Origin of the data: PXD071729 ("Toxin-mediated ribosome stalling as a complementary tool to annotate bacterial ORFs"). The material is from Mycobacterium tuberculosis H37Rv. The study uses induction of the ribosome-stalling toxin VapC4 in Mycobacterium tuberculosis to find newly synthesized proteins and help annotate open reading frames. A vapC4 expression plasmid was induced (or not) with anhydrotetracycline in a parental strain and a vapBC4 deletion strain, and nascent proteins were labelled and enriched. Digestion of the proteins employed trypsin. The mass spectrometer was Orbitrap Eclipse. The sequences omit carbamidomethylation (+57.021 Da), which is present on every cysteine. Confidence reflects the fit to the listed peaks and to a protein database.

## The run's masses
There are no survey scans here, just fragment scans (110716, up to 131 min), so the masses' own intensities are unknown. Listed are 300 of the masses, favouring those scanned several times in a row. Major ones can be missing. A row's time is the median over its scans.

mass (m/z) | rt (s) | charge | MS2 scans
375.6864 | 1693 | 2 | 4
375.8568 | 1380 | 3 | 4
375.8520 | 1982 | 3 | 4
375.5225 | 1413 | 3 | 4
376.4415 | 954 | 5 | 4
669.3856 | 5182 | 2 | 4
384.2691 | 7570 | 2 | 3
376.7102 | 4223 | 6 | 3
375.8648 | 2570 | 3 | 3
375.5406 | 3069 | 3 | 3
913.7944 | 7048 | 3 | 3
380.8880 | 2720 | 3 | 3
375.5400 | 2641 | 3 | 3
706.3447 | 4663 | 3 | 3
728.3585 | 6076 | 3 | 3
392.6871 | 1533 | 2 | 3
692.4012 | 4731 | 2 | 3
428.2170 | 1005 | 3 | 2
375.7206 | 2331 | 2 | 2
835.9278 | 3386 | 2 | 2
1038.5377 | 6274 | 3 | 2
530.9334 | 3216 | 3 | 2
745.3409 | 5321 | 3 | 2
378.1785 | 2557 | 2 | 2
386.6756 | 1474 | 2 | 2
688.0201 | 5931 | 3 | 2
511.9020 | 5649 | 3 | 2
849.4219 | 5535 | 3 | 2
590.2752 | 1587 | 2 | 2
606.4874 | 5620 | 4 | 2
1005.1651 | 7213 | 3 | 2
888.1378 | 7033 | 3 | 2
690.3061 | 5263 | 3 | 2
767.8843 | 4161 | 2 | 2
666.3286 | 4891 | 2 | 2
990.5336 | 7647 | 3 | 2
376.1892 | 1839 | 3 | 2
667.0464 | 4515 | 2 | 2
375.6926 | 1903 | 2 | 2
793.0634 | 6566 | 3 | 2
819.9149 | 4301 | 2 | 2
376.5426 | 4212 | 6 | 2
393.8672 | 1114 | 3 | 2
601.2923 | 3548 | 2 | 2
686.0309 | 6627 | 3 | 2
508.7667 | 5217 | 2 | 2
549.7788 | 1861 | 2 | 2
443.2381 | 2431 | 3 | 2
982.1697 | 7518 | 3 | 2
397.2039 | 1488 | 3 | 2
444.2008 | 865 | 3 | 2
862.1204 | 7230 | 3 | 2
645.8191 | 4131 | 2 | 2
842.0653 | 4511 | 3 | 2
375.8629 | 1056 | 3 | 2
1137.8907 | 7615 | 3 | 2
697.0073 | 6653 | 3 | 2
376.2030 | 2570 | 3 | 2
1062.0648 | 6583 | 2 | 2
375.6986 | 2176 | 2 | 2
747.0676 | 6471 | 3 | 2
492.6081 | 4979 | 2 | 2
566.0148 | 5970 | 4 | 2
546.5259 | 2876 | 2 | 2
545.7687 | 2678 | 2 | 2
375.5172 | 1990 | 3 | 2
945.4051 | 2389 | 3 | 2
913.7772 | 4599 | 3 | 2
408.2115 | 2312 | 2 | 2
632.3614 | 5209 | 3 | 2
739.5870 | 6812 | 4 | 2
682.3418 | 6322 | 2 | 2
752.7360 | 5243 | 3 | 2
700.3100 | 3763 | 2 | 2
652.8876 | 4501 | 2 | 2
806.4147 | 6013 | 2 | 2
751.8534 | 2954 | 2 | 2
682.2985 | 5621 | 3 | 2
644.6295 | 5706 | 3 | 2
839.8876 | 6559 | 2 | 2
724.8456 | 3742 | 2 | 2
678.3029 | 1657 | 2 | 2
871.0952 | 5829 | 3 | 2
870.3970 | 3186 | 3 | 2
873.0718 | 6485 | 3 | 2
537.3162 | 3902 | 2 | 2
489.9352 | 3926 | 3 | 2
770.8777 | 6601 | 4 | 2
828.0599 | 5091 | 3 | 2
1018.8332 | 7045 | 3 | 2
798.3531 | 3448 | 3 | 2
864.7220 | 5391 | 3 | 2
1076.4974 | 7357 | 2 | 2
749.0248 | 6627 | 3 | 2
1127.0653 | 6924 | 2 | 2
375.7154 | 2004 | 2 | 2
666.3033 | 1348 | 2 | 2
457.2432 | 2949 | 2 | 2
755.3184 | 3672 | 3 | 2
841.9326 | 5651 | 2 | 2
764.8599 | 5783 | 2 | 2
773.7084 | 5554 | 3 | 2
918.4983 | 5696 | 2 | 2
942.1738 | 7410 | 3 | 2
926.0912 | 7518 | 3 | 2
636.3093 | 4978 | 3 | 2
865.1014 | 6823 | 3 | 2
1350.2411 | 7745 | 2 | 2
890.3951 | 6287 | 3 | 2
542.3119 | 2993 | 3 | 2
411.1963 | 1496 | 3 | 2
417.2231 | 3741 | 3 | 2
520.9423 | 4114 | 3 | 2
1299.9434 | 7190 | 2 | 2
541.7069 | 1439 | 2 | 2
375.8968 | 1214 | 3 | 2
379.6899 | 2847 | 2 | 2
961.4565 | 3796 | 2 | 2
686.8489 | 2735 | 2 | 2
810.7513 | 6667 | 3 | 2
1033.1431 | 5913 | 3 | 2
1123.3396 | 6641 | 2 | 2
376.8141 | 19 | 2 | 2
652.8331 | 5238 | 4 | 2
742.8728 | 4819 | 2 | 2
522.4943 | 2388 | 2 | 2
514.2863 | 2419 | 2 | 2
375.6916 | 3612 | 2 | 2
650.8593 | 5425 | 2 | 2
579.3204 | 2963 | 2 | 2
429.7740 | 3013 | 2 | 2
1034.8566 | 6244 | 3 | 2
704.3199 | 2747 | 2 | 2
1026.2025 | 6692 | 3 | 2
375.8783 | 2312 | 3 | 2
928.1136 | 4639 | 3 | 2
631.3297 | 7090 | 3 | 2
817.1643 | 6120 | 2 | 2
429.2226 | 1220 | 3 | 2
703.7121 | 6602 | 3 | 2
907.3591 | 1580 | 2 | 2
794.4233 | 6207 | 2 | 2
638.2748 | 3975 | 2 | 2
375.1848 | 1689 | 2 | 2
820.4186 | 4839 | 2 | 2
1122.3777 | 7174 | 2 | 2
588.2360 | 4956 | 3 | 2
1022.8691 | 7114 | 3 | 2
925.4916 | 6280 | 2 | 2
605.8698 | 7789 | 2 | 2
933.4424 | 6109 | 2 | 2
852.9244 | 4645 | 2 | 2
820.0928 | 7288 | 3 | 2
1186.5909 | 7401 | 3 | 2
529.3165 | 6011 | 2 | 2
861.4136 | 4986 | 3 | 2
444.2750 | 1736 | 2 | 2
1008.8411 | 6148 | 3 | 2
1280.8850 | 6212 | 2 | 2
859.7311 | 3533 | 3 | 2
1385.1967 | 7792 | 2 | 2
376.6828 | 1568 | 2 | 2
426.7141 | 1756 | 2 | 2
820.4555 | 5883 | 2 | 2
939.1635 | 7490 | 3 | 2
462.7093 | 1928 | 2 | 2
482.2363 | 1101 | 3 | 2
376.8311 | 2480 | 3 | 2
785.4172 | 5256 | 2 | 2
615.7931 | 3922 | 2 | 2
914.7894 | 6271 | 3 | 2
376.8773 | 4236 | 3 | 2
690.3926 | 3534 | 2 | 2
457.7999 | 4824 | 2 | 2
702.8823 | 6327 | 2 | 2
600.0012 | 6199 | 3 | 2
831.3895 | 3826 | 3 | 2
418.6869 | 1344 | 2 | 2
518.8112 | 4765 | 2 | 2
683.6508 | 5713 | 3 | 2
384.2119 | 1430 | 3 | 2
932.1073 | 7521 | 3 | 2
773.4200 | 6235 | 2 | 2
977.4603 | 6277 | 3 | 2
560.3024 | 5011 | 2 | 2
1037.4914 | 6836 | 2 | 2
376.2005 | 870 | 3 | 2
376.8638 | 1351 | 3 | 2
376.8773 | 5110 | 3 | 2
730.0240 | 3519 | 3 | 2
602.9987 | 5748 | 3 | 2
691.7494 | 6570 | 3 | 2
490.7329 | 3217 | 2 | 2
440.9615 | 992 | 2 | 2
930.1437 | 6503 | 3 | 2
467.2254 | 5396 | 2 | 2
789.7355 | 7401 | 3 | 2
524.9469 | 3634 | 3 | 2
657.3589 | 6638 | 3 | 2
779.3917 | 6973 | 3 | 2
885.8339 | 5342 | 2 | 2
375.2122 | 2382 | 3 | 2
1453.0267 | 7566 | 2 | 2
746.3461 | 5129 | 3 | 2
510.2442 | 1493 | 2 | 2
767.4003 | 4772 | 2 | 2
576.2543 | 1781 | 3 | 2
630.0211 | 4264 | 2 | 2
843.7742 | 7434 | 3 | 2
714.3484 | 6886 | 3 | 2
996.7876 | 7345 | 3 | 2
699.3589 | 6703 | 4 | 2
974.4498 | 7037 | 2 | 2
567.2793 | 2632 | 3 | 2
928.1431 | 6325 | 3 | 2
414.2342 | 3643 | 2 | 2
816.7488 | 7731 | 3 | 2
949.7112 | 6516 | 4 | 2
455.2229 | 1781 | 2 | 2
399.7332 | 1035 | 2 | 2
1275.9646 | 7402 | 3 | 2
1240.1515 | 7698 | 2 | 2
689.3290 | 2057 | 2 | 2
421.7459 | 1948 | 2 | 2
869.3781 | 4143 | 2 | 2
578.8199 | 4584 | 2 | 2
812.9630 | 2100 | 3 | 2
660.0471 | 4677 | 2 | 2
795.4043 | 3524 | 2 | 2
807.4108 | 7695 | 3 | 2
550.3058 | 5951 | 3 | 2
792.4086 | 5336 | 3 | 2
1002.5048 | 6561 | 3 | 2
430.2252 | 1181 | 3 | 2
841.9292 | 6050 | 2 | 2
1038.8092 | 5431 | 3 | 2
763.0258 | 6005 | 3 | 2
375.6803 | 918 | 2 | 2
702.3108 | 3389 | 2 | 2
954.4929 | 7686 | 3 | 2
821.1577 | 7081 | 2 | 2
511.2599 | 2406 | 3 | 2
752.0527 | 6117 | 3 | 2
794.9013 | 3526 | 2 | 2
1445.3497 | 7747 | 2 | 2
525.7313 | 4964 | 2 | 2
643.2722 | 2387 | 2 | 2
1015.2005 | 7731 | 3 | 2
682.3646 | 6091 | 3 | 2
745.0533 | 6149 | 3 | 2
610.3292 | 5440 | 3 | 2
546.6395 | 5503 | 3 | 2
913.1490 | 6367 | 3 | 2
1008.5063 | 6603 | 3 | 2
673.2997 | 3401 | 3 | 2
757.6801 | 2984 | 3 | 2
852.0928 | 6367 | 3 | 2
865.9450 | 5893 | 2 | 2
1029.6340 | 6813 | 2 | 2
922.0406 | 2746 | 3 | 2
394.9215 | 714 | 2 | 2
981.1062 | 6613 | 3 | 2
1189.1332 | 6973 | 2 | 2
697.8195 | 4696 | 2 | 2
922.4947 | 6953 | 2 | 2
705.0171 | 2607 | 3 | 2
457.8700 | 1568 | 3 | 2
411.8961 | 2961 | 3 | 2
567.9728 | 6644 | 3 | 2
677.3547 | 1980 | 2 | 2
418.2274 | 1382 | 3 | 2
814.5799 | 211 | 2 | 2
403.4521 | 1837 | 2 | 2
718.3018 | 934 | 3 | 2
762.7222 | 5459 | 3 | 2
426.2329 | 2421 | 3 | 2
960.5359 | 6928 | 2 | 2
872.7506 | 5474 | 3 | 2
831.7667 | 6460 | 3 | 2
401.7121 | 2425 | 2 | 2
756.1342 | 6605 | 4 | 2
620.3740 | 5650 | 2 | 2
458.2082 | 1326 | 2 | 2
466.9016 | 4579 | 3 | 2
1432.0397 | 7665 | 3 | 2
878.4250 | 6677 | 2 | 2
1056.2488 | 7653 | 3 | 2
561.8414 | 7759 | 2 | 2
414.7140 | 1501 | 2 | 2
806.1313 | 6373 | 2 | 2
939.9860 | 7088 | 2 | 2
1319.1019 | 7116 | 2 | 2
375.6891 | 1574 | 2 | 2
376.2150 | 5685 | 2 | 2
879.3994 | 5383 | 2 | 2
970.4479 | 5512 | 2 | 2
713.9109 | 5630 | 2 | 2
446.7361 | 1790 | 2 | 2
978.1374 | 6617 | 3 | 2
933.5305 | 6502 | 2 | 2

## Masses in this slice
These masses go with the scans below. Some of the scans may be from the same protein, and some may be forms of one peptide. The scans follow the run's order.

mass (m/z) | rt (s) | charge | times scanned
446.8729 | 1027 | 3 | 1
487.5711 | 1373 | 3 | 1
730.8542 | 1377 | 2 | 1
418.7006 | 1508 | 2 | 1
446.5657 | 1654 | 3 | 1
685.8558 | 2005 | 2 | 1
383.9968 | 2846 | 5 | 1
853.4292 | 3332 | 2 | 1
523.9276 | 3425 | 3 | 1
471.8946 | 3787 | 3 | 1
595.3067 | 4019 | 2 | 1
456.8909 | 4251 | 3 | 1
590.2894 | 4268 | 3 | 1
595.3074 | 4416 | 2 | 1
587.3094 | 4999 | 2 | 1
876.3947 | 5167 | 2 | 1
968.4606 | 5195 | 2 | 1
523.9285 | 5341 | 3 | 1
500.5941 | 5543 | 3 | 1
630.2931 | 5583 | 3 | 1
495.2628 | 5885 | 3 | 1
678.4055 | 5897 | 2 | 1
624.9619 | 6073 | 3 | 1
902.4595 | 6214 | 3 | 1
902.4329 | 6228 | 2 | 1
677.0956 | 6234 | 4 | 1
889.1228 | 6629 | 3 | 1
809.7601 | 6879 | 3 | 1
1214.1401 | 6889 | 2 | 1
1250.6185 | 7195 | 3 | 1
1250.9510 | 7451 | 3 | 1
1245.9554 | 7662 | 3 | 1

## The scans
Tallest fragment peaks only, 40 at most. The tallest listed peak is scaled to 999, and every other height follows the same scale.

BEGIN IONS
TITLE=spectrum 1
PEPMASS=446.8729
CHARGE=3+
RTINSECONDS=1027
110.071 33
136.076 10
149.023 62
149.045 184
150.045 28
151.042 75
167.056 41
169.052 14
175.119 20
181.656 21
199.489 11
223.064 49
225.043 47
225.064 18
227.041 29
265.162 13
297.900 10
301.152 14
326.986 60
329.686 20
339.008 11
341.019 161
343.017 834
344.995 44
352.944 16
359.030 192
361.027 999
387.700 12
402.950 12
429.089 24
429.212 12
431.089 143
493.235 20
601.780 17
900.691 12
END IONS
Sequences that fit:
#1 HSEPDDEPTRR, probability 90%
From: Abasic site processing protein (Rv3226c, O05872)
Fragment ions: y1 at 175.119, y4 2+ at 265.162, y5 2+ at 329.686, y8 2+ at 493.235, imm H at 110.071

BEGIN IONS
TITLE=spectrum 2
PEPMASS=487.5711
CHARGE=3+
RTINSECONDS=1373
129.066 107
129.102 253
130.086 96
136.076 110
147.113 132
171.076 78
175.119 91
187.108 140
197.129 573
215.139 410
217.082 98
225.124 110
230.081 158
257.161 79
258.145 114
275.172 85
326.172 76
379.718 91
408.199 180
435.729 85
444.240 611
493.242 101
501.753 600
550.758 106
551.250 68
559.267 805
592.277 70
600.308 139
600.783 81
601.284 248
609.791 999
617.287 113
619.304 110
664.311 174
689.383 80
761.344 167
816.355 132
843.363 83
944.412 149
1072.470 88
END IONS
Sequences that fit:
#1 ELTDDERAQQQK, probability 99%
From: NAD(P) transhydrogenase subunit alpha part 1 (pntAa, P96832)
Fragment ions: y1 at 147.113, y2 at 275.172, y6 2+ at 379.718, y7 2+ at 444.240, y8 2+ at 501.753, y9 2+ at 559.267, y10 2+ at 609.791, y1-H2O at 129.102, y1-NH3 at 130.086, y2-H2O at 257.161, y2-NH3 at 258.145, y7-NH3 2+ at 435.729, y8-NH3 2+ at 493.242, y9-NH3 2+ at 550.758, y10-H2O 2+ at 600.783, y10-NH3 2+ at 601.284, b2-H2O at 225.124, b3-H2O at 326.172, a2 at 215.139, internal-TD at 217.082

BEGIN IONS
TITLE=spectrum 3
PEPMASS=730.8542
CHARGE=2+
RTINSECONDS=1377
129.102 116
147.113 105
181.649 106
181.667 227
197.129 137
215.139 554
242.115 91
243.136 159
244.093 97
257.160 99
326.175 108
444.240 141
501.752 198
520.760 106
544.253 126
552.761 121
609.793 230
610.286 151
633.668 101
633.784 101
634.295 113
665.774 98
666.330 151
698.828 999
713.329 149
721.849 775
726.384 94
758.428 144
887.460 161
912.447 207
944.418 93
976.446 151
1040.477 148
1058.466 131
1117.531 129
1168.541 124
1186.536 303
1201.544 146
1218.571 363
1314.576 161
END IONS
The same neutral mass as scan 2, at another charge and at about the same time. Shared peaks include that scan's y1, y7 2+, y8 2+ and y10 2+.
Sequences that fit:
#1 ELTDDERAQQQK, probability 99%
From: NAD(P) transhydrogenase subunit alpha part 1 (pntAa, P96832)
Fragment ions: y1 at 147.113, y6 at 758.428, y7 at 887.460, y7 2+ at 444.240, y8 2+ at 501.752, y9 at 1117.531, y10 at 1218.571, y10 2+ at 609.793, y11 2+ at 666.330, b2 at 243.136, b9 at 1058.466, b10 at 1186.536, b11 at 1314.576, y1-H2O at 129.102, y2-H2O at 257.160, y10-NH3 at 1201.544, b3-H2O at 326.175, b9-H2O at 1040.477, b10-H2O at 1168.541, a2 at 215.139, parent-H2O 2+ at 721.849

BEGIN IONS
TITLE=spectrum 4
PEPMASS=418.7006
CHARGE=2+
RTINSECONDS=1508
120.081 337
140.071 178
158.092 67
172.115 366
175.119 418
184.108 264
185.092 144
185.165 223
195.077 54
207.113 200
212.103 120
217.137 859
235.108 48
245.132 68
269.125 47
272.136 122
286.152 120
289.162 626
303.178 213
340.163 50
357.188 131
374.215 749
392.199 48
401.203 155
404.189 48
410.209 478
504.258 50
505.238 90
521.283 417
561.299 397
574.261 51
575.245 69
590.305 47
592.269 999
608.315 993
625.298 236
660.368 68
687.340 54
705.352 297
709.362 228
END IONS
Sequences that fit:
#1 MLSTDNR, probability 99%
From: Possible dioxygenase (Rv3161c, O53311)
Fragment ions: y1 at 175.119, y2 at 289.162, y3 at 404.189, y4 at 505.238, y5 at 592.269, y6 at 705.352, b2 at 245.132, y1-NH3 at 158.092, y2-NH3 at 272.136, y5-H2O at 574.261, y5-NH3 at 575.245, y6-H2O at 687.340, a2 at 217.137

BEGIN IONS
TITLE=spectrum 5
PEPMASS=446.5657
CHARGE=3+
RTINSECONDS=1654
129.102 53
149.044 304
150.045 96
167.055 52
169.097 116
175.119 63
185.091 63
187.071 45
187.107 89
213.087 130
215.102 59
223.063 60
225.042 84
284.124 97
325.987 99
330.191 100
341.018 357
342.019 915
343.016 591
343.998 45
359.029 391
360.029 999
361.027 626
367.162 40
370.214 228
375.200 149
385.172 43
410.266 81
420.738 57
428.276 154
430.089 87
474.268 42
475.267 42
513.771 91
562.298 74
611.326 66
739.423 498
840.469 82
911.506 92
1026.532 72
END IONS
Sequences that fit:
#1 VDPDATPGRPNAK, probability 90%
From: Abasic site processing protein (Rv3226c, O05872)
Fragment ions: y7 at 739.423, y7 2+ at 370.214, y8 at 840.469, y8 2+ at 420.738, y9 at 911.506, y10 at 1026.532, y10 2+ at 513.771, y11 2+ at 562.298, y11 3+ at 375.200, b2 at 215.102, y1-H2O at 129.102, a2 at 187.107

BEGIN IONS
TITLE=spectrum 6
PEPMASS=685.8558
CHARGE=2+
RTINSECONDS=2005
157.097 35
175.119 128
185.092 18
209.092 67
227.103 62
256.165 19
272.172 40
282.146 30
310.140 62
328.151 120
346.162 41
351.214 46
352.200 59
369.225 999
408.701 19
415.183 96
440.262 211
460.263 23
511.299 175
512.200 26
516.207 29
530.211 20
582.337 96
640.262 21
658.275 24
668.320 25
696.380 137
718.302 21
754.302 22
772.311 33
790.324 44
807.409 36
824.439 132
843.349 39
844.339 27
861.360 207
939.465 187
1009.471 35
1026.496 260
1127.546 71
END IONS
Sequences that fit:
#1 VGVVAESGPDERR, probability 90%
From: NAD(P) transhydrogenase subunit alpha part 1 (pntAa, P96832)
Fragment ions: y1 at 175.119, y3 at 460.263, y7 2+ at 408.701, b2 at 157.097, b3 at 256.165

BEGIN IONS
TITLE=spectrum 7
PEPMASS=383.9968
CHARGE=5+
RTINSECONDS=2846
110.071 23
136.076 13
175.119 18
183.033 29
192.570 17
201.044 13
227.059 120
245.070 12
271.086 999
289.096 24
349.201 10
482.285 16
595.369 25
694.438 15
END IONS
Sequences that fit:
#1 VAAENGHENYHVLGLHR, probability 90%
From: Possible dioxygenase (Rv3161c, O53311)
Fragment ions: y1 at 175.119, y4 at 482.285, y5 at 595.369, y6 at 694.438, imm H at 110.071, imm Y at 136.076

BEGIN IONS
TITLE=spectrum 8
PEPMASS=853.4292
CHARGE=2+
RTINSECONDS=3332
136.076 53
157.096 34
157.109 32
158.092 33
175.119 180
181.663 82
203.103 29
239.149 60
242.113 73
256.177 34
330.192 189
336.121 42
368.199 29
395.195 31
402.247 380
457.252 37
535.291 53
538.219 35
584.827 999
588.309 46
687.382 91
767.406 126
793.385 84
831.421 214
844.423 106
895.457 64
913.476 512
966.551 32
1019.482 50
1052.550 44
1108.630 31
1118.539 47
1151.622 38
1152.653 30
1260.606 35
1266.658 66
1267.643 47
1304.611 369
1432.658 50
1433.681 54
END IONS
Sequences that fit:
#1 TTGYDVRPEVADQVR, probability 99%
From: NAD(P) transhydrogenase subunit alpha part 1 (pntAa, P96832)
Fragment ions: y1 at 175.119, y3 at 402.247, y5 at 588.309, y6 at 687.382, y8 at 913.476, y9 2+ at 535.291, y10 2+ at 584.827, b2 at 203.103, b5 at 538.219, b7 at 793.385, b9 at 1019.482, b10 at 1118.539, b12 at 1304.611, y1-H2O at 157.109, y1-NH3 at 158.092, y2-H2O at 256.177, y8-H2O at 895.457, y9-NH3 at 1052.550, y10-NH3 at 1151.622, b3-H2O at 242.113, parent-H2O 2+ at 844.423, internal-GYD at 336.121, imm Y at 136.076

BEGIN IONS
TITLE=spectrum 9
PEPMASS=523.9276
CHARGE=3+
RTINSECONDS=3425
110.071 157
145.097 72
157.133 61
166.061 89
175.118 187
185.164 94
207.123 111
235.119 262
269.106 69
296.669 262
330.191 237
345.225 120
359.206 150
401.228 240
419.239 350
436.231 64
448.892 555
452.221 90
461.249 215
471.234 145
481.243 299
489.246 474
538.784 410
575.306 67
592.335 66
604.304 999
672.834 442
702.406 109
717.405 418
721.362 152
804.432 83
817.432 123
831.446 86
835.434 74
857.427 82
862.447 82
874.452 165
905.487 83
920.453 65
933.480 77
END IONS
Sequences that fit:
#1 GAPHMAANLDFNRR, probability 90%
From: Possible dioxygenase (Rv3161c, O53311)
Fragment ions: y1 at 175.118, y4 at 592.335, y4 2+ at 296.669, y9 2+ at 538.784, y10 2+ at 604.304, y11 2+ at 672.834, y11 3+ at 448.892, y12 2+ at 721.362, y12 3+ at 481.243, y4-NH3 at 575.306, imm H at 110.071

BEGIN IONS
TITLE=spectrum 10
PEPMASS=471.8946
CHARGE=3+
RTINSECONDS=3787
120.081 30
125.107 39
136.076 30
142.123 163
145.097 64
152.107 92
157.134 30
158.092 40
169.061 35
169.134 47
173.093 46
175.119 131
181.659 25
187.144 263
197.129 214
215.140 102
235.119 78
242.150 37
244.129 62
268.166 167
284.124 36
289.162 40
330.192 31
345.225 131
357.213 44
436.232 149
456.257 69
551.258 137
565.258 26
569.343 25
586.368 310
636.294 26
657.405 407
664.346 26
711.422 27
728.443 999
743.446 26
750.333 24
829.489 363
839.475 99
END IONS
Sequences that fit:
#1 GAPHMAANLDFNR, probability 90%
From: Possible dioxygenase (Rv3161c, O53311)
Fragment ions: y1 at 175.119, y2 at 289.162, y3 at 436.232, y4 at 551.258, y5 at 664.346, b6 at 565.258, b7 at 636.294, b8 at 750.333, y1-NH3 at 158.092, imm F at 120.081
Looks chimeric with: LTAALQGLR, charge 2, m/z 471.79; its peaks: b2 at 215.140, y3 at 345.225, b4 at 357.213, y5 at 586.368, y6 at 657.405, y7 at 728.443, y8 at 829.489

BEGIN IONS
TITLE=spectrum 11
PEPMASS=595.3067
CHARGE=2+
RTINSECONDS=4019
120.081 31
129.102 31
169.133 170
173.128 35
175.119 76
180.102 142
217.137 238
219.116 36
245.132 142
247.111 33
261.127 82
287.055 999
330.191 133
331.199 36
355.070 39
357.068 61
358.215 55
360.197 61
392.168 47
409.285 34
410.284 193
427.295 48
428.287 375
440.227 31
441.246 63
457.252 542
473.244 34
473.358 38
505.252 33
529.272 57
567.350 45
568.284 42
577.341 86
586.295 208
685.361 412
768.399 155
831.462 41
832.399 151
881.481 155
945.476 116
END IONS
Sequences that fit:
#1 LMLM[+15.9949]VEPGAGR, probability 99%
From: Possible dioxygenase (Rv3161c, O53311)
Fragment ions: y1 at 175.119, y4 at 360.197, y5 at 457.252, y6 at 586.295, y7 at 685.361, y8 at 832.399, y9 at 945.476, y9 2+ at 473.244, b2 at 245.132, b3 at 358.215, b4 at 505.252, y5-NH3 at 440.227, y6-H2O at 568.284, y8-CH4SO at 768.399, y9-CH4SO at 881.481, y9-CH4SO 2+ at 441.246, a2 at 217.137, internal-M[+15.9949]V-CO at 219.116, internal-M[+15.9949]V at 247.111, internal-LM[+15.9949] at 261.127, internal-MLM[+15.9949] at 392.168

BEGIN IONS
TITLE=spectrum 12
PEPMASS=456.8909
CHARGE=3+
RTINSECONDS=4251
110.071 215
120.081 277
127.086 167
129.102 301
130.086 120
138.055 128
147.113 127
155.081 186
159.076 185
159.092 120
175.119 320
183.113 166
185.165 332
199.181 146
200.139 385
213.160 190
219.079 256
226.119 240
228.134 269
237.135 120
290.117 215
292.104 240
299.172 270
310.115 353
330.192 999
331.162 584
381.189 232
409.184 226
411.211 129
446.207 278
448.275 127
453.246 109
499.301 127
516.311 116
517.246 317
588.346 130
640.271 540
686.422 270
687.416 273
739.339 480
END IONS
Sequences that fit:
#1 NLAM[+15.9949]ALVGDHPGAS, probability 99%
From: Possible dioxygenase (Rv3161c, O53311)
Fragment ions: y4 at 331.162, y7 at 640.271, y8 at 739.339, b2 at 228.134, b3 at 299.172, b4 at 446.207, b5 at 517.246, y2-H2O at 159.076, b5-CH4SO at 453.246, a2 at 200.139, internal-PGA at 226.119, internal-AM[+15.9949]A at 290.117, internal-GDH at 310.115, internal-VGDH at 409.184, imm H at 110.071

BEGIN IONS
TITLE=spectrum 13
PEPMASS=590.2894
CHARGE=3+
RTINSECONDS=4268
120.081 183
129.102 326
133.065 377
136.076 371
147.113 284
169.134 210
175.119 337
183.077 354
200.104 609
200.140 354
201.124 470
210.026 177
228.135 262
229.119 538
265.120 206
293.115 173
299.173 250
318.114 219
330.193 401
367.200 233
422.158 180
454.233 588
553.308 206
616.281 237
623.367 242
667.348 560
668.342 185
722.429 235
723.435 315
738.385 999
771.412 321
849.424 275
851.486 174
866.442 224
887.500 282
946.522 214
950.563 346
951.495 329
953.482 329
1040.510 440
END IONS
Sequences that fit:
#1 AQVMDALSSQANVSGYK, probability 99%
From: NAD(P) transhydrogenase subunit alpha part 1 (pntAa, P96832)
Fragment ions: y1 at 147.113, y3 at 367.200, y4 at 454.233, y5 at 553.308, y6 at 667.348, y7 at 738.385, y8 at 866.442, y9 at 953.482, y10 at 1040.510, y16 2+ at 849.424, b2 at 200.104, b3 at 299.173, b6 at 616.281, y1-H2O at 129.102, b2-NH3 at 183.077, internal-QV-CO at 200.140, internal-LS at 201.124, internal-QV at 228.135, internal-MDA at 318.114, imm Y at 136.076

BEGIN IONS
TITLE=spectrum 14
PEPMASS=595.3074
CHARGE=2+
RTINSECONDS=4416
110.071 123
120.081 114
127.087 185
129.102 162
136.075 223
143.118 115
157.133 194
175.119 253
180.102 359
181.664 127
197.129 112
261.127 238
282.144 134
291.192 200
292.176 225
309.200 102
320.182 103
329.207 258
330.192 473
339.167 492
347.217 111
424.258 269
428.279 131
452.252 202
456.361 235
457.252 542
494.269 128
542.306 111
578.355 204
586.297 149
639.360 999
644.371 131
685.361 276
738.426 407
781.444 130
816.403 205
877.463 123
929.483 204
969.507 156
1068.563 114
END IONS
Same precursor as scan 11, but 7 min later. A modification may sit on another residue here, which would move the fragments between the two sites. Recurring here: scan 11's y1, y5, y6 and y7.
Sequences that fit:
#1 LM[+15.9949]LMVEPGAGR, probability 99%
From: Possible dioxygenase (Rv3161c, O53311)
Fragment ions: y1 at 175.119, y5 at 457.252, y6 at 586.297, y7 at 685.361, y8 at 816.403, y9 at 929.483, b2 at 261.127, b2-CH4SO at 197.129

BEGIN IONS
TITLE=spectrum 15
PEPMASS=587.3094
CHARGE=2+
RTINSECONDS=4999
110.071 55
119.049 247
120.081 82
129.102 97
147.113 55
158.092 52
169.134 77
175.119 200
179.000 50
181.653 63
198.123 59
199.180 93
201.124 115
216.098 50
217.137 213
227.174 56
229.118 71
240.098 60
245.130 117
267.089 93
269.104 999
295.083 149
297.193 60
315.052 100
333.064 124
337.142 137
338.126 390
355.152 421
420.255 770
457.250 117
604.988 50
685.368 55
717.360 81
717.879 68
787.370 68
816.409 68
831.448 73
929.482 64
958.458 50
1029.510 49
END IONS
Relative to scan 11, the neutral mass is about 15.99 Da lighter. Recurring here: that scan's b2, y1, y5 and y7. Moved by the same mass: that scan's y8 to 816.409, y9 to 929.482.
Sequences that fit:
#1 LMLMVEPGAGR, probability 99%
From: Possible dioxygenase (Rv3161c, O53311)
Fragment ions: y1 at 175.119, y5 at 457.250, y7 at 685.368, y8 at 816.409, y9 at 929.482, b2 at 245.130, b6 at 717.360, y1-NH3 at 158.092, a2 at 217.137

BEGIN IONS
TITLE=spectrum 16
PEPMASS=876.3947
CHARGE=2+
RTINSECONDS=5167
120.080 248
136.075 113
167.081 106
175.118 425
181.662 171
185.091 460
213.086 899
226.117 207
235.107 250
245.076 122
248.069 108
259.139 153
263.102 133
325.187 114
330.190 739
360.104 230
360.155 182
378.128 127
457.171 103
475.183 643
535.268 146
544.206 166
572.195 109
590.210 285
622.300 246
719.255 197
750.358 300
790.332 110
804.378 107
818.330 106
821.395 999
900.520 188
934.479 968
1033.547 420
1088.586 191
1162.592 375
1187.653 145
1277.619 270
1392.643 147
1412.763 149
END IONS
Sequences that fit:
#1 PDFDDEVIAQSCVTR, probability 90%
From: NAD(P) transhydrogenase subunit alpha part 1 (pntAa, P96832)
Fragment ions: y1 at 175.118, y4 at 535.268, y5 at 622.300, y6 at 750.358, y7 at 821.395, y8 at 934.479, y9 at 1033.547, y10 at 1162.592, y11 at 1277.619, y12 at 1392.643, b2 at 213.086, b3 at 360.155, b4 at 475.183, b5 at 590.210, b6 at 719.255, y2-NH3 at 259.139, b4-H2O at 457.171, b5-H2O at 572.195, a2 at 185.091, internal-DF-CO at 235.107, internal-DE at 245.076, internal-SC at 248.069, internal-DF at 263.102, internal-DDE at 360.104, internal-DFD at 378.128, imm F at 120.080

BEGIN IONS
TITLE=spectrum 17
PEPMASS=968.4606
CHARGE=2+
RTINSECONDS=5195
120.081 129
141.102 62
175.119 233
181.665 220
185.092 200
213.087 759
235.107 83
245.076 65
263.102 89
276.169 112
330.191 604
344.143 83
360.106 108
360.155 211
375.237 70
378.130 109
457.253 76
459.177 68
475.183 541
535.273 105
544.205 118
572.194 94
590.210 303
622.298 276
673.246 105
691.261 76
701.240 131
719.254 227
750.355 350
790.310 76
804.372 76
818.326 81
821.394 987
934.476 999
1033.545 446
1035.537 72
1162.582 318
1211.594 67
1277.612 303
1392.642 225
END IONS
Compared with scan 16, the neutral mass is about 184.13 Da heavier. Shared peaks include scan 16's y5, y6, y7, y8, y9, y10, y11 and y12.
Sequences that fit:
#1 LAPDFDDEVIAQSCVTR, probability 99%
From: NAD(P) transhydrogenase subunit alpha part 1 (pntAa, P96832)
Fragment ions: y1 at 175.119, y2 at 276.169, y3 at 375.237, y5 at 622.298, y6 at 750.355, y7 at 821.394, y8 at 934.476, y9 at 1033.545, y10 at 1162.582, y11 at 1277.612, y12 at 1392.642, y7-NH3 at 804.372, internal-PD-CO at 185.092, internal-PD at 213.087, internal-DF-CO at 235.107, internal-DE at 245.076, internal-DF at 263.102, internal-DEV at 344.143, internal-DDE at 360.106, internal-PDF at 360.155, internal-DFD at 378.130, internal-PDFD at 475.183, internal-PDFDD at 590.210, internal-PDFDDE at 719.254, imm F at 120.081

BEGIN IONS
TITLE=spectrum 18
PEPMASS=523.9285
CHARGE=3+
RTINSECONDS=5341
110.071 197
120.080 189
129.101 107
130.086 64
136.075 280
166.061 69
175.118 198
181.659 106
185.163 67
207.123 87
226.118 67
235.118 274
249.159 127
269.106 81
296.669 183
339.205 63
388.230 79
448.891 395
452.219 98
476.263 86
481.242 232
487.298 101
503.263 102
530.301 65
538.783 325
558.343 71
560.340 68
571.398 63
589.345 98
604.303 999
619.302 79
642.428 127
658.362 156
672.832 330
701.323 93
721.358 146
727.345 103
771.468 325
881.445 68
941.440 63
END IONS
The same precursor as scan 9, but 32 min later. The peaks in common include that scan's y1, y4 2+, y9 2+, y10 2+, y11 2+, y11 3+, y12 2+ and y12 3+.
Sequences that fit:
#1 GAPHMAANLDFNRR, probability 99%
From: Possible dioxygenase (Rv3161c, O53311)
Fragment ions: y1 at 175.118, y4 2+ at 296.669, y8 2+ at 503.263, y9 2+ at 538.783, y10 2+ at 604.303, y11 2+ at 672.832, y11 3+ at 448.891, y12 2+ at 721.358, y12 3+ at 481.242, b3 at 226.118, internal-PH-CO at 207.123, internal-PH at 235.118, internal-HM at 269.106, imm H at 110.071, imm F at 120.080

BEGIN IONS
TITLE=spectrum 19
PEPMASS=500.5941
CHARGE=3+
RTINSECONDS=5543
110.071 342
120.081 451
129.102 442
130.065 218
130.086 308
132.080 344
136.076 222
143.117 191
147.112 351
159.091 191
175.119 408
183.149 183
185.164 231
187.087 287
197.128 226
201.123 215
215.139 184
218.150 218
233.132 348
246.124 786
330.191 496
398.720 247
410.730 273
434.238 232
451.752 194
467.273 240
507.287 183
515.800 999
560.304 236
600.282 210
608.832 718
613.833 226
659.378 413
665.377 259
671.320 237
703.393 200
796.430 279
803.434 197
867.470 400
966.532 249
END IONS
Sequences that fit:
#1 SWM[+15.9949]LVAHVDQVAK, probability 99%
From: Possible dioxygenase (Rv3161c, O53311)
Fragment ions: y1 at 147.112, y2 at 218.150, y5 at 560.304, y6 at 659.378, y6 2+ at 330.191, y7 at 796.430, y7 2+ at 398.720, y8 at 867.470, y8 2+ at 434.238, y9 at 966.532, y11 2+ at 613.833, y1-H2O at 129.102, y1-NH3 at 130.086, y2-NH3 at 201.123, a2 at 246.124, imm H at 110.071, imm W at 159.091

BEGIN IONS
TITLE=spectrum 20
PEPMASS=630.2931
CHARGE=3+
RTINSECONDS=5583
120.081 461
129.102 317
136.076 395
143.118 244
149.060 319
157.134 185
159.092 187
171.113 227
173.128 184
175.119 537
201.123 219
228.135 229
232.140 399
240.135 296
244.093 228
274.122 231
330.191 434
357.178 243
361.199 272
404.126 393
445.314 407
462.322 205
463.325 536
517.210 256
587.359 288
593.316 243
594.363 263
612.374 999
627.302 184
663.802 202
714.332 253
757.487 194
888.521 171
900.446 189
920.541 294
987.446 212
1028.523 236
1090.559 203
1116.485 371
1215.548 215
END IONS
Sequences that fit:
#1 LGEM[+15.9949]VQVESWSHEWR, probability 99%
From: Possible dioxygenase (Rv3161c, O53311)
Fragment ions: y1 at 175.119, y2 at 361.199, y4 at 627.302, y5 at 714.332, y7 at 987.446, y8 at 1116.485, y9 at 1215.548, b2 at 171.113, y10-NH3 2+ at 663.802, a2 at 143.118, internal-QVE at 357.178, imm W at 159.092

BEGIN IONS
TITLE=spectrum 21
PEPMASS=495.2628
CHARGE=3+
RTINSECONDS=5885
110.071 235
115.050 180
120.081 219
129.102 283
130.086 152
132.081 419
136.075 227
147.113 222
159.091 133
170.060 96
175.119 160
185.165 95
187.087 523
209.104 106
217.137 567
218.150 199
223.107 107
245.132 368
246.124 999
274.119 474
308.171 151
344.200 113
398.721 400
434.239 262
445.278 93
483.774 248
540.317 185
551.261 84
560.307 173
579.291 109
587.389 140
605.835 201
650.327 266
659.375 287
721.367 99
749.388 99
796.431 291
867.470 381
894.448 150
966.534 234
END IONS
Against scan 19, the neutral mass is about 15.99 Da lighter. Recurring here: that scan's y2, y5, y6, y7, y7 2+, y8, y8 2+ and y9. Shifted by that mass, divided by the ion's charge: that scan's y11 2+ to 605.835.
Sequences that fit:
#1 SWMLVAHVDQVAK, probability 99%
From: Possible dioxygenase (Rv3161c, O53311)
Fragment ions: y1 at 147.113, y2 at 218.150, y4 at 445.278, y5 at 560.307, y6 at 659.375, y7 at 796.431, y7 2+ at 398.721, y8 at 867.470, y8 2+ at 434.239, y9 at 966.534, y9 2+ at 483.774, y10 2+ at 540.317, y11 2+ at 605.835, b2 at 274.119, y1-H2O at 129.102, y1-NH3 at 130.086, a2 at 246.124, internal-AH at 209.104, internal-ML-CO at 217.137, internal-ML at 245.132, internal-VAH at 308.171, internal-MLV at 344.200, imm H at 110.071, imm W at 159.091

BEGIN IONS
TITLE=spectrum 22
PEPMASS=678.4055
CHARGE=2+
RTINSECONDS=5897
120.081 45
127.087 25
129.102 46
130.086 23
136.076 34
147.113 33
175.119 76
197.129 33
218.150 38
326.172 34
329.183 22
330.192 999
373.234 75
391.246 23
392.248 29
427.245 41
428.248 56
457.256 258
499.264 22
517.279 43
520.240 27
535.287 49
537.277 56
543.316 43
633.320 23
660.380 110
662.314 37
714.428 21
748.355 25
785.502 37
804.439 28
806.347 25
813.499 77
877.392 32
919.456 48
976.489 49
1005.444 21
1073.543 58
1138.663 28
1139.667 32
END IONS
Sequences that fit:
#1 LRVPFTVPVEAK, probability 90%
From: Possible dioxygenase (Rv3161c, O53311)
Fragment ions: y1 at 147.113, y2 at 218.150, y5 at 543.316, b6 at 714.428, b7 at 813.499, b10 at 1138.663, y1-H2O at 129.102, y1-NH3 at 130.086, y3-H2O at 329.183, y4-H2O at 428.248, a7 at 785.502, imm F at 120.081, b10 13C at 1139.667

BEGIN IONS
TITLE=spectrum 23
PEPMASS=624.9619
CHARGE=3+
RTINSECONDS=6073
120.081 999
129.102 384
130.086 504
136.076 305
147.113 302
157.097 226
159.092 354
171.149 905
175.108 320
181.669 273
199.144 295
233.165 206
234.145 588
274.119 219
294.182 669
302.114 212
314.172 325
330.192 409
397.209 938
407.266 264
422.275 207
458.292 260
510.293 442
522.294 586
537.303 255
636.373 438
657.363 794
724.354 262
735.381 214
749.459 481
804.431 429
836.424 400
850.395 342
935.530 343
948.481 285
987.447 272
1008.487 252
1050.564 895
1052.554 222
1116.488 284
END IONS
Sequences that fit:
#1 LGEMVQVESWSHEWR, probability 60%
From: Possible dioxygenase (Rv3161c, O53311), if the peptide is right
Fragment ions: y7 at 987.447, y8 at 1116.488, imm W at 159.092
Looks chimeric with: VVDWLVDKFK, charge 2, m/z 624.85; its peaks: y1 at 147.113, b2 at 199.144, y2 at 294.182, b3 at 314.172, y3 at 422.275, y4 at 537.303, y5 at 636.373, y6 at 749.459, y7 at 935.530, y8 at 1050.564

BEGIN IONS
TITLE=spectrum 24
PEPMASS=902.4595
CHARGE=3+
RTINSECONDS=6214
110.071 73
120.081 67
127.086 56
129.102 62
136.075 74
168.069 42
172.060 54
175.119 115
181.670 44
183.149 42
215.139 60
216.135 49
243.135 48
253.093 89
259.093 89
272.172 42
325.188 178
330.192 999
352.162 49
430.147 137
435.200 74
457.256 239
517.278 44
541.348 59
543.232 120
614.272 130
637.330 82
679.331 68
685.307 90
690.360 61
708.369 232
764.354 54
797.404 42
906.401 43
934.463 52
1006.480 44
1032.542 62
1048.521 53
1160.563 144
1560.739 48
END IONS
Sequences that fit:
#1 HDVTIAAPLNLPATMPEHASELYSK, probability 90%
From: NAD(P) transhydrogenase subunit alpha part 1 (pntAa, P96832)
Fragment ions: y7 at 797.404, y8 at 934.463, y10 at 1160.563, y14 at 1560.739, b2 at 253.093, b3 at 352.162, b6 at 637.330, b7 at 708.369, b10 at 1032.542, y1-H2O at 129.102, y2-H2O at 216.135, b4-H2O at 435.200, b7-H2O at 690.360, internal-PLN at 325.188, imm H at 110.071, imm Y at 136.075

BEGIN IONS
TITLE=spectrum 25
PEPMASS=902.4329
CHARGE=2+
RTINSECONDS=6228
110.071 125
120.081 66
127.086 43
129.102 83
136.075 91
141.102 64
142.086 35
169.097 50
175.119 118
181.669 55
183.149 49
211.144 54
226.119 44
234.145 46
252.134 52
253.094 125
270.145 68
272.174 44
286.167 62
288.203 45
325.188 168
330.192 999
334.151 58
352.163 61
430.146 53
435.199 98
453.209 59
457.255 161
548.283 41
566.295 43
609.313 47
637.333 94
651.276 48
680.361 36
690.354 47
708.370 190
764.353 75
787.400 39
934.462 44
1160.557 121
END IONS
Sequences that fit:
#1 NLPATM[+15.9949]PEHASELYSK, probability 70%
From: NAD(P) transhydrogenase subunit alpha part 1 (pntAa, P96832), if the peptide is right
Fragment ions: y2 at 234.145, y8 at 934.462, y10 at 1160.557, b3 at 325.188, y1-H2O at 129.102, y6-H2O at 708.370, internal-PAT-H2O at 252.134, internal-PAT at 270.145, internal-PEHA at 435.199, internal-PEHASE at 651.276, imm H at 110.071, imm Y at 136.075

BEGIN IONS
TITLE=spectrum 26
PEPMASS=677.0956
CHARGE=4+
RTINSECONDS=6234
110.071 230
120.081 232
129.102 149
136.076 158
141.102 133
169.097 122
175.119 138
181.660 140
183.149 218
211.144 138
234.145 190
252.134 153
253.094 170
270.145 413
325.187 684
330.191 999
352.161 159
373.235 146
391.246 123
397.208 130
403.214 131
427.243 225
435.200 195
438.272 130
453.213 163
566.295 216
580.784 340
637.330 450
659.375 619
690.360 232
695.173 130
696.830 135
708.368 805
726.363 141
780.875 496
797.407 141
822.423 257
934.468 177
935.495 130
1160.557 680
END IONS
The same neutral mass as scan 24, at another charge and at about the same time. Shared peaks include that scan's b2, b3, b6, b7, y7, y8 and y10.
Sequences that fit:
#1 HDVTIAAPLNLPATMPEHASELYSK, probability 99%
From: NAD(P) transhydrogenase subunit alpha part 1 (pntAa, P96832)
Fragment ions: y2 at 234.145, y3 at 397.208, y6 at 726.363, y7 at 797.407, y8 at 934.468, y10 at 1160.557, y10 2+ at 580.784, y12 2+ at 696.830, y14 2+ at 780.875, y19 3+ at 690.360, b2 at 253.094, b3 at 352.161, b4 at 453.213, b5 at 566.295, b6 at 637.330, b7 at 708.368, b8 2+ at 403.214, y1-H2O at 129.102, b4-H2O at 435.200, internal-AP-CO at 141.102, internal-AP at 169.097, internal-PL-CO at 183.149, internal-PL at 211.144, internal-PAT-H2O at 252.134, internal-PAT at 270.145, internal-PLN at 325.187, internal-PLNL at 438.272, imm H at 110.071, imm Y at 136.076

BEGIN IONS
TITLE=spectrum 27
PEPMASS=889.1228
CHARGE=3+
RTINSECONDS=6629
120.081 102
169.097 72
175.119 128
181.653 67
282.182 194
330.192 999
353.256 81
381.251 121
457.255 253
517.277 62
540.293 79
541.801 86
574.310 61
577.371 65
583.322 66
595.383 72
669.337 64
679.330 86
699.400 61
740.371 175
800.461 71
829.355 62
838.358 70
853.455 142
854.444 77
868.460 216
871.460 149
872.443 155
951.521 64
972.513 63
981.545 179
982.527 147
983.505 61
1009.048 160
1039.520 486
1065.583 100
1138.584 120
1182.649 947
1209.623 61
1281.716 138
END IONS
Sequences that fit:
#1 SAPPLLSCTVITTDAVGELAEIHDR, probability 90%
From: Abasic site processing protein (Rv3226c, O05872)
Fragment ions: y1 at 175.119, y4 at 540.293, y5 at 669.337, y6 at 740.371, y7 at 853.455, y9 at 1039.520, y10 at 1138.584, y11 at 1209.623

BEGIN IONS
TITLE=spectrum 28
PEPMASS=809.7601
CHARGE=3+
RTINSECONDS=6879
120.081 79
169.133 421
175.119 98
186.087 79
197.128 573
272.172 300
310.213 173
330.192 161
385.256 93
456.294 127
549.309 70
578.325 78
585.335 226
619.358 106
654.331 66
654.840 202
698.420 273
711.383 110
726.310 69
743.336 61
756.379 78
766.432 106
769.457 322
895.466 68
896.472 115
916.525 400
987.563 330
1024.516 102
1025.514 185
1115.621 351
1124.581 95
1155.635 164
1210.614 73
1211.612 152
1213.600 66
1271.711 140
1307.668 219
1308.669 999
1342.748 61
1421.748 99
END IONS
Sequences that fit:
#1 NADNSIGALTQAGVQAFALEAIPR, probability 99%
From: NAD(P) transhydrogenase subunit alpha part 1 (pntAa, P96832)
Fragment ions: y1 at 175.119, y2 at 272.172, y3 at 385.256, y4 at 456.294, y5 at 585.335, y6 at 698.420, y7 at 769.457, y8 at 916.525, y9 at 987.563, y10 at 1115.621, y12 at 1271.711, y13 at 1342.748, b2 at 186.087, b8 at 743.336, y10-H2O 2+ at 549.309, b8-NH3 at 726.310, imm F at 120.081

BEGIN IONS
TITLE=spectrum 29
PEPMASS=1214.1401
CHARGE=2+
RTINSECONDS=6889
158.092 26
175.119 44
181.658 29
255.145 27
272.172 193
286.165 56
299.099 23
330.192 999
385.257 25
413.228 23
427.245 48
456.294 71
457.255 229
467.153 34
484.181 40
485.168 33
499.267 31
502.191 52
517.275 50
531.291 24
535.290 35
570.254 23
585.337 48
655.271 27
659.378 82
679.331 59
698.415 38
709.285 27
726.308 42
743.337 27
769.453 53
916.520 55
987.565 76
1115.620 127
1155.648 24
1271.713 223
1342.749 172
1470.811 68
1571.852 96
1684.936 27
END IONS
The same neutral mass as scan 28, in a different charge state and at about the same time. The peaks in common include that scan's y5, y6, y7, y8, y9, y10, y12 and y13.
Sequences that fit:
#1 NADNSIGALTQAGVQAFALEAIPR, probability 99%
From: NAD(P) transhydrogenase subunit alpha part 1 (pntAa, P96832)
Fragment ions: y1 at 175.119, y2 at 272.172, y3 at 385.257, y4 at 456.294, y5 at 585.337, y6 at 698.415, y7 at 769.453, y8 at 916.520, y9 at 987.565, y10 at 1115.620, y12 at 1271.713, y13 at 1342.749, y14 at 1470.811, y15 at 1571.852, y16 at 1684.936, b5 at 502.191, b8 at 743.337, y2-NH3 at 255.145, b5-H2O at 484.181, b5-NH3 at 485.168, b7-NH3 at 655.271, b8-NH3 at 726.308, a2 at 158.092

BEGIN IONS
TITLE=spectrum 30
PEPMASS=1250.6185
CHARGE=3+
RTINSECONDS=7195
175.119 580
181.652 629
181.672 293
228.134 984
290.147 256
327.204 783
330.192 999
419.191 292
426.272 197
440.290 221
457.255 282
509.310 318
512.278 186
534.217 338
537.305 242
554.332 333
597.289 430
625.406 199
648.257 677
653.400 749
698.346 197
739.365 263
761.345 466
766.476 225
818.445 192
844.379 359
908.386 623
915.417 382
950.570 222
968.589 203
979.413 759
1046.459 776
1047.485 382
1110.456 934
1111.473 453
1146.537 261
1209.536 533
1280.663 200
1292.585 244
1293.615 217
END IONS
Sequences that fit:
#1 VQVLGGVLTTPELAADAAATAQTSQFVMAM[+15.9949]INDEDR, probability 90%
From: Possible dioxygenase (Rv3161c, O53311)
Fragment ions: y1 at 175.119, y2 at 290.147, y3 at 419.191, y4 at 534.217, y5 at 648.257, y6 at 761.345, y7 at 908.386, y8 at 979.413, y9 at 1110.456, y10 at 1209.536, b2 at 228.134, b3 at 327.204, b4 at 440.290, b6 at 554.332, b7 at 653.400, b8 at 766.476, b10 at 968.589, y7-CH4SO at 844.379, y8-CH4SO at 915.417, y9-CH4SO at 1046.459, b6-NH3 at 537.305, b10-H2O at 950.570, a7 at 625.406, internal-PELAAD at 597.289

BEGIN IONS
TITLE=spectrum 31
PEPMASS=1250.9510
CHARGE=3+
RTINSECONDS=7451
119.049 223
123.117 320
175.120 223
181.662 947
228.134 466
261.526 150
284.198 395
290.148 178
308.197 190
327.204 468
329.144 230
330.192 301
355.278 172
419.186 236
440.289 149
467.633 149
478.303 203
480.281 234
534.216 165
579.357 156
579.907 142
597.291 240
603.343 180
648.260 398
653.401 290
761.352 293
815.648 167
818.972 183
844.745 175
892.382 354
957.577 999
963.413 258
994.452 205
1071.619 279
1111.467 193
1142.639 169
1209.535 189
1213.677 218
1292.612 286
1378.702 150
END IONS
Sequences that fit:
#1 VQVLGGVLTTPELAADAAATAQTSQFVM[+15.9949]AMINDEDR selected as M+1, probability 90%
From: Possible dioxygenase (Rv3161c, O53311)
Fragment ions: y1 at 175.120, y2 at 290.148, y3 at 419.186, y4 at 534.216, y5 at 648.260, y6 at 761.352, y7 at 892.382, y8 at 963.413, y10 at 1209.535, b2 at 228.134, b3 at 327.204, b4 at 440.289, b7 at 653.401, b5-NH3 at 480.281, internal-AADA at 329.144, internal-PELAAD at 597.291

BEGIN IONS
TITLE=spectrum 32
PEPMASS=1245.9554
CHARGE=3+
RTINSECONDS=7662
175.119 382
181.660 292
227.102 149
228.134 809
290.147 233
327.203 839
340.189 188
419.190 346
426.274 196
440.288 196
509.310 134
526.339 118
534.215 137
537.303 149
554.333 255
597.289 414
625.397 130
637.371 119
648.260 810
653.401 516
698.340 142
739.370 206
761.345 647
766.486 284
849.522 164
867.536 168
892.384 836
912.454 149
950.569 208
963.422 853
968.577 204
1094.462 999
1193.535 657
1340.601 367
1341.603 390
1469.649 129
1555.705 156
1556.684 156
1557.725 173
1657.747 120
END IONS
Sequences that fit:
#1 VQVLGGVLTTPELAADAAATAQTSQFVMAMINDEDR selected as M+2, probability 75%
#2 VQVLGGVLTTPELAADAAATAQTSQ[+0.9840]FVMAMINDEDR selected as M+1, probability 25%
The extra dalton could be deamidation or an isotope peak.
From: Possible dioxygenase (Rv3161c, O53311)
Fragment ions (best match): y1 at 175.119, y2 at 290.147, y3 at 419.190, y4 at 534.215, y5 at 648.260, y6 at 761.345, y7 at 892.384, y8 at 963.422, y9 at 1094.462, y10 at 1193.535, y11 at 1340.601, y13 at 1555.705, b2 at 228.134, b3 at 327.203, b4 at 440.288, b6 at 554.333, b7 at 653.401, b8 at 766.486, b9 at 867.536, b10 at 968.577, b6-NH3 at 537.303, b9-H2O at 849.522, b10-H2O at 950.569, a6 at 526.339, internal-PE at 227.102, internal-PEL at 340.189, internal-PELAAD at 597.289, y11 13C at 1341.603

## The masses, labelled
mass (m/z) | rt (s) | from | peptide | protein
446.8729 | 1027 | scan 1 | HSEPDDEPTRR | Abasic site processing protein (O05872)
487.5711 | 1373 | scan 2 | ELTDDERAQQQK | pntAa
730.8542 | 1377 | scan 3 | ELTDDERAQQQK | pntAa
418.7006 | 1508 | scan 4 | MLSTDNR | Possible dioxygenase (O53311)
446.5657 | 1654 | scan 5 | VDPDATPGRPNAK | Abasic site processing protein (O05872)
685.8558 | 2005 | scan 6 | VGVVAESGPDERR | pntAa
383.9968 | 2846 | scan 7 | VAAENGHENYHVLGLHR | Possible dioxygenase (O53311)
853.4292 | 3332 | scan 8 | TTGYDVRPEVADQVR | pntAa
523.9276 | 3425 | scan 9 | GAPHMAANLDFNRR | Possible dioxygenase (O53311)
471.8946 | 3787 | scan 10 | GAPHMAANLDFNR | Possible dioxygenase (O53311)
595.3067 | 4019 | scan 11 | LMLM[+15.9949]VEPGAGR | Possible dioxygenase (O53311)
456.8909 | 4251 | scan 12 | NLAM[+15.9949]ALVGDHPGAS | Possible dioxygenase (O53311)
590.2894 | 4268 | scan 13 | AQVMDALSSQANVSGYK | pntAa
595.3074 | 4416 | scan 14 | LM[+15.9949]LMVEPGAGR | Possible dioxygenase (O53311)
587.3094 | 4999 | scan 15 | LMLMVEPGAGR | Possible dioxygenase (O53311)
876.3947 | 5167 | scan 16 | PDFDDEVIAQSCVTR | pntAa
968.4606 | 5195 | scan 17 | LAPDFDDEVIAQSCVTR | pntAa
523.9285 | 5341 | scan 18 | GAPHMAANLDFNRR | Possible dioxygenase (O53311)
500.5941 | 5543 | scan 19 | SWM[+15.9949]LVAHVDQVAK | Possible dioxygenase (O53311)
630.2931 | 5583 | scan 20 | LGEM[+15.9949]VQVESWSHEWR | Possible dioxygenase (O53311)
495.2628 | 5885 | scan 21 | SWMLVAHVDQVAK | Possible dioxygenase (O53311)
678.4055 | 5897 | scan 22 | LRVPFTVPVEAK | Possible dioxygenase (O53311)
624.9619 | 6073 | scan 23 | LGEMVQVESWSHEWR (uncertain) | Possible dioxygenase (O53311), if the peptide is right
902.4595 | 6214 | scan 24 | HDVTIAAPLNLPATMPEHASELYSK | pntAa
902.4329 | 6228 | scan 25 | NLPATM[+15.9949]PEHASELYSK (uncertain) | pntAa, if the peptide is right
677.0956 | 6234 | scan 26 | HDVTIAAPLNLPATMPEHASELYSK | pntAa
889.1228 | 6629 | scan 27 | SAPPLLSCTVITTDAVGELAEIHDR | Abasic site processing protein (O05872)
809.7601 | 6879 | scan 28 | NADNSIGALTQAGVQAFALEAIPR | pntAa
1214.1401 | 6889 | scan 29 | NADNSIGALTQAGVQAFALEAIPR | pntAa
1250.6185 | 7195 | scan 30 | VQVLGGVLTTPELAADAAATAQTSQFVMAM[+15.9949]INDEDR | Possible dioxygenase (O53311)
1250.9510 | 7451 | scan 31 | VQVLGGVLTTPELAADAAATAQTSQFVM[+15.9949]AMINDEDR selected as M+1 | Possible dioxygenase (O53311)
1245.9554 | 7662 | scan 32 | VQVLGGVLTTPELAADAAATAQTSQFVMAMINDEDR selected as M+2 (uncertain) | Possible dioxygenase (O53311)

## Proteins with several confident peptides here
- Scans 1, 5 and 27: 3 peptides of Abasic site processing protein (Rv3226c, O05872). These scans cover residues 49-59, 122-134 and 161-185 of its 252 residues.
- Scans 2, 3, 6, 8, 13, 16, 17, 24, 26, 28 and 29: 8 peptides of NAD(P) transhydrogenase subunit alpha part 1 (pntAa, P96832). These scans cover residues 11-23, 102-125, 129-145, 196-210, 232-243, 307-331 and 346-362 of its 366 residues. Scan 25 may belong here too.
- Scans 4, 7, 9, 10, 11, 12, 14, 15, 18, 19, 20, 21, 22, 30, 31 and 32: 10 peptides of Possible dioxygenase (Rv3161c, O53311). These scans cover residues 1-7, 52-64, 99-109, 130-143, 186-200, 205-221, 246-257, 300-335 and 369-382 of its 382 residues. Scan 23 may belong here too.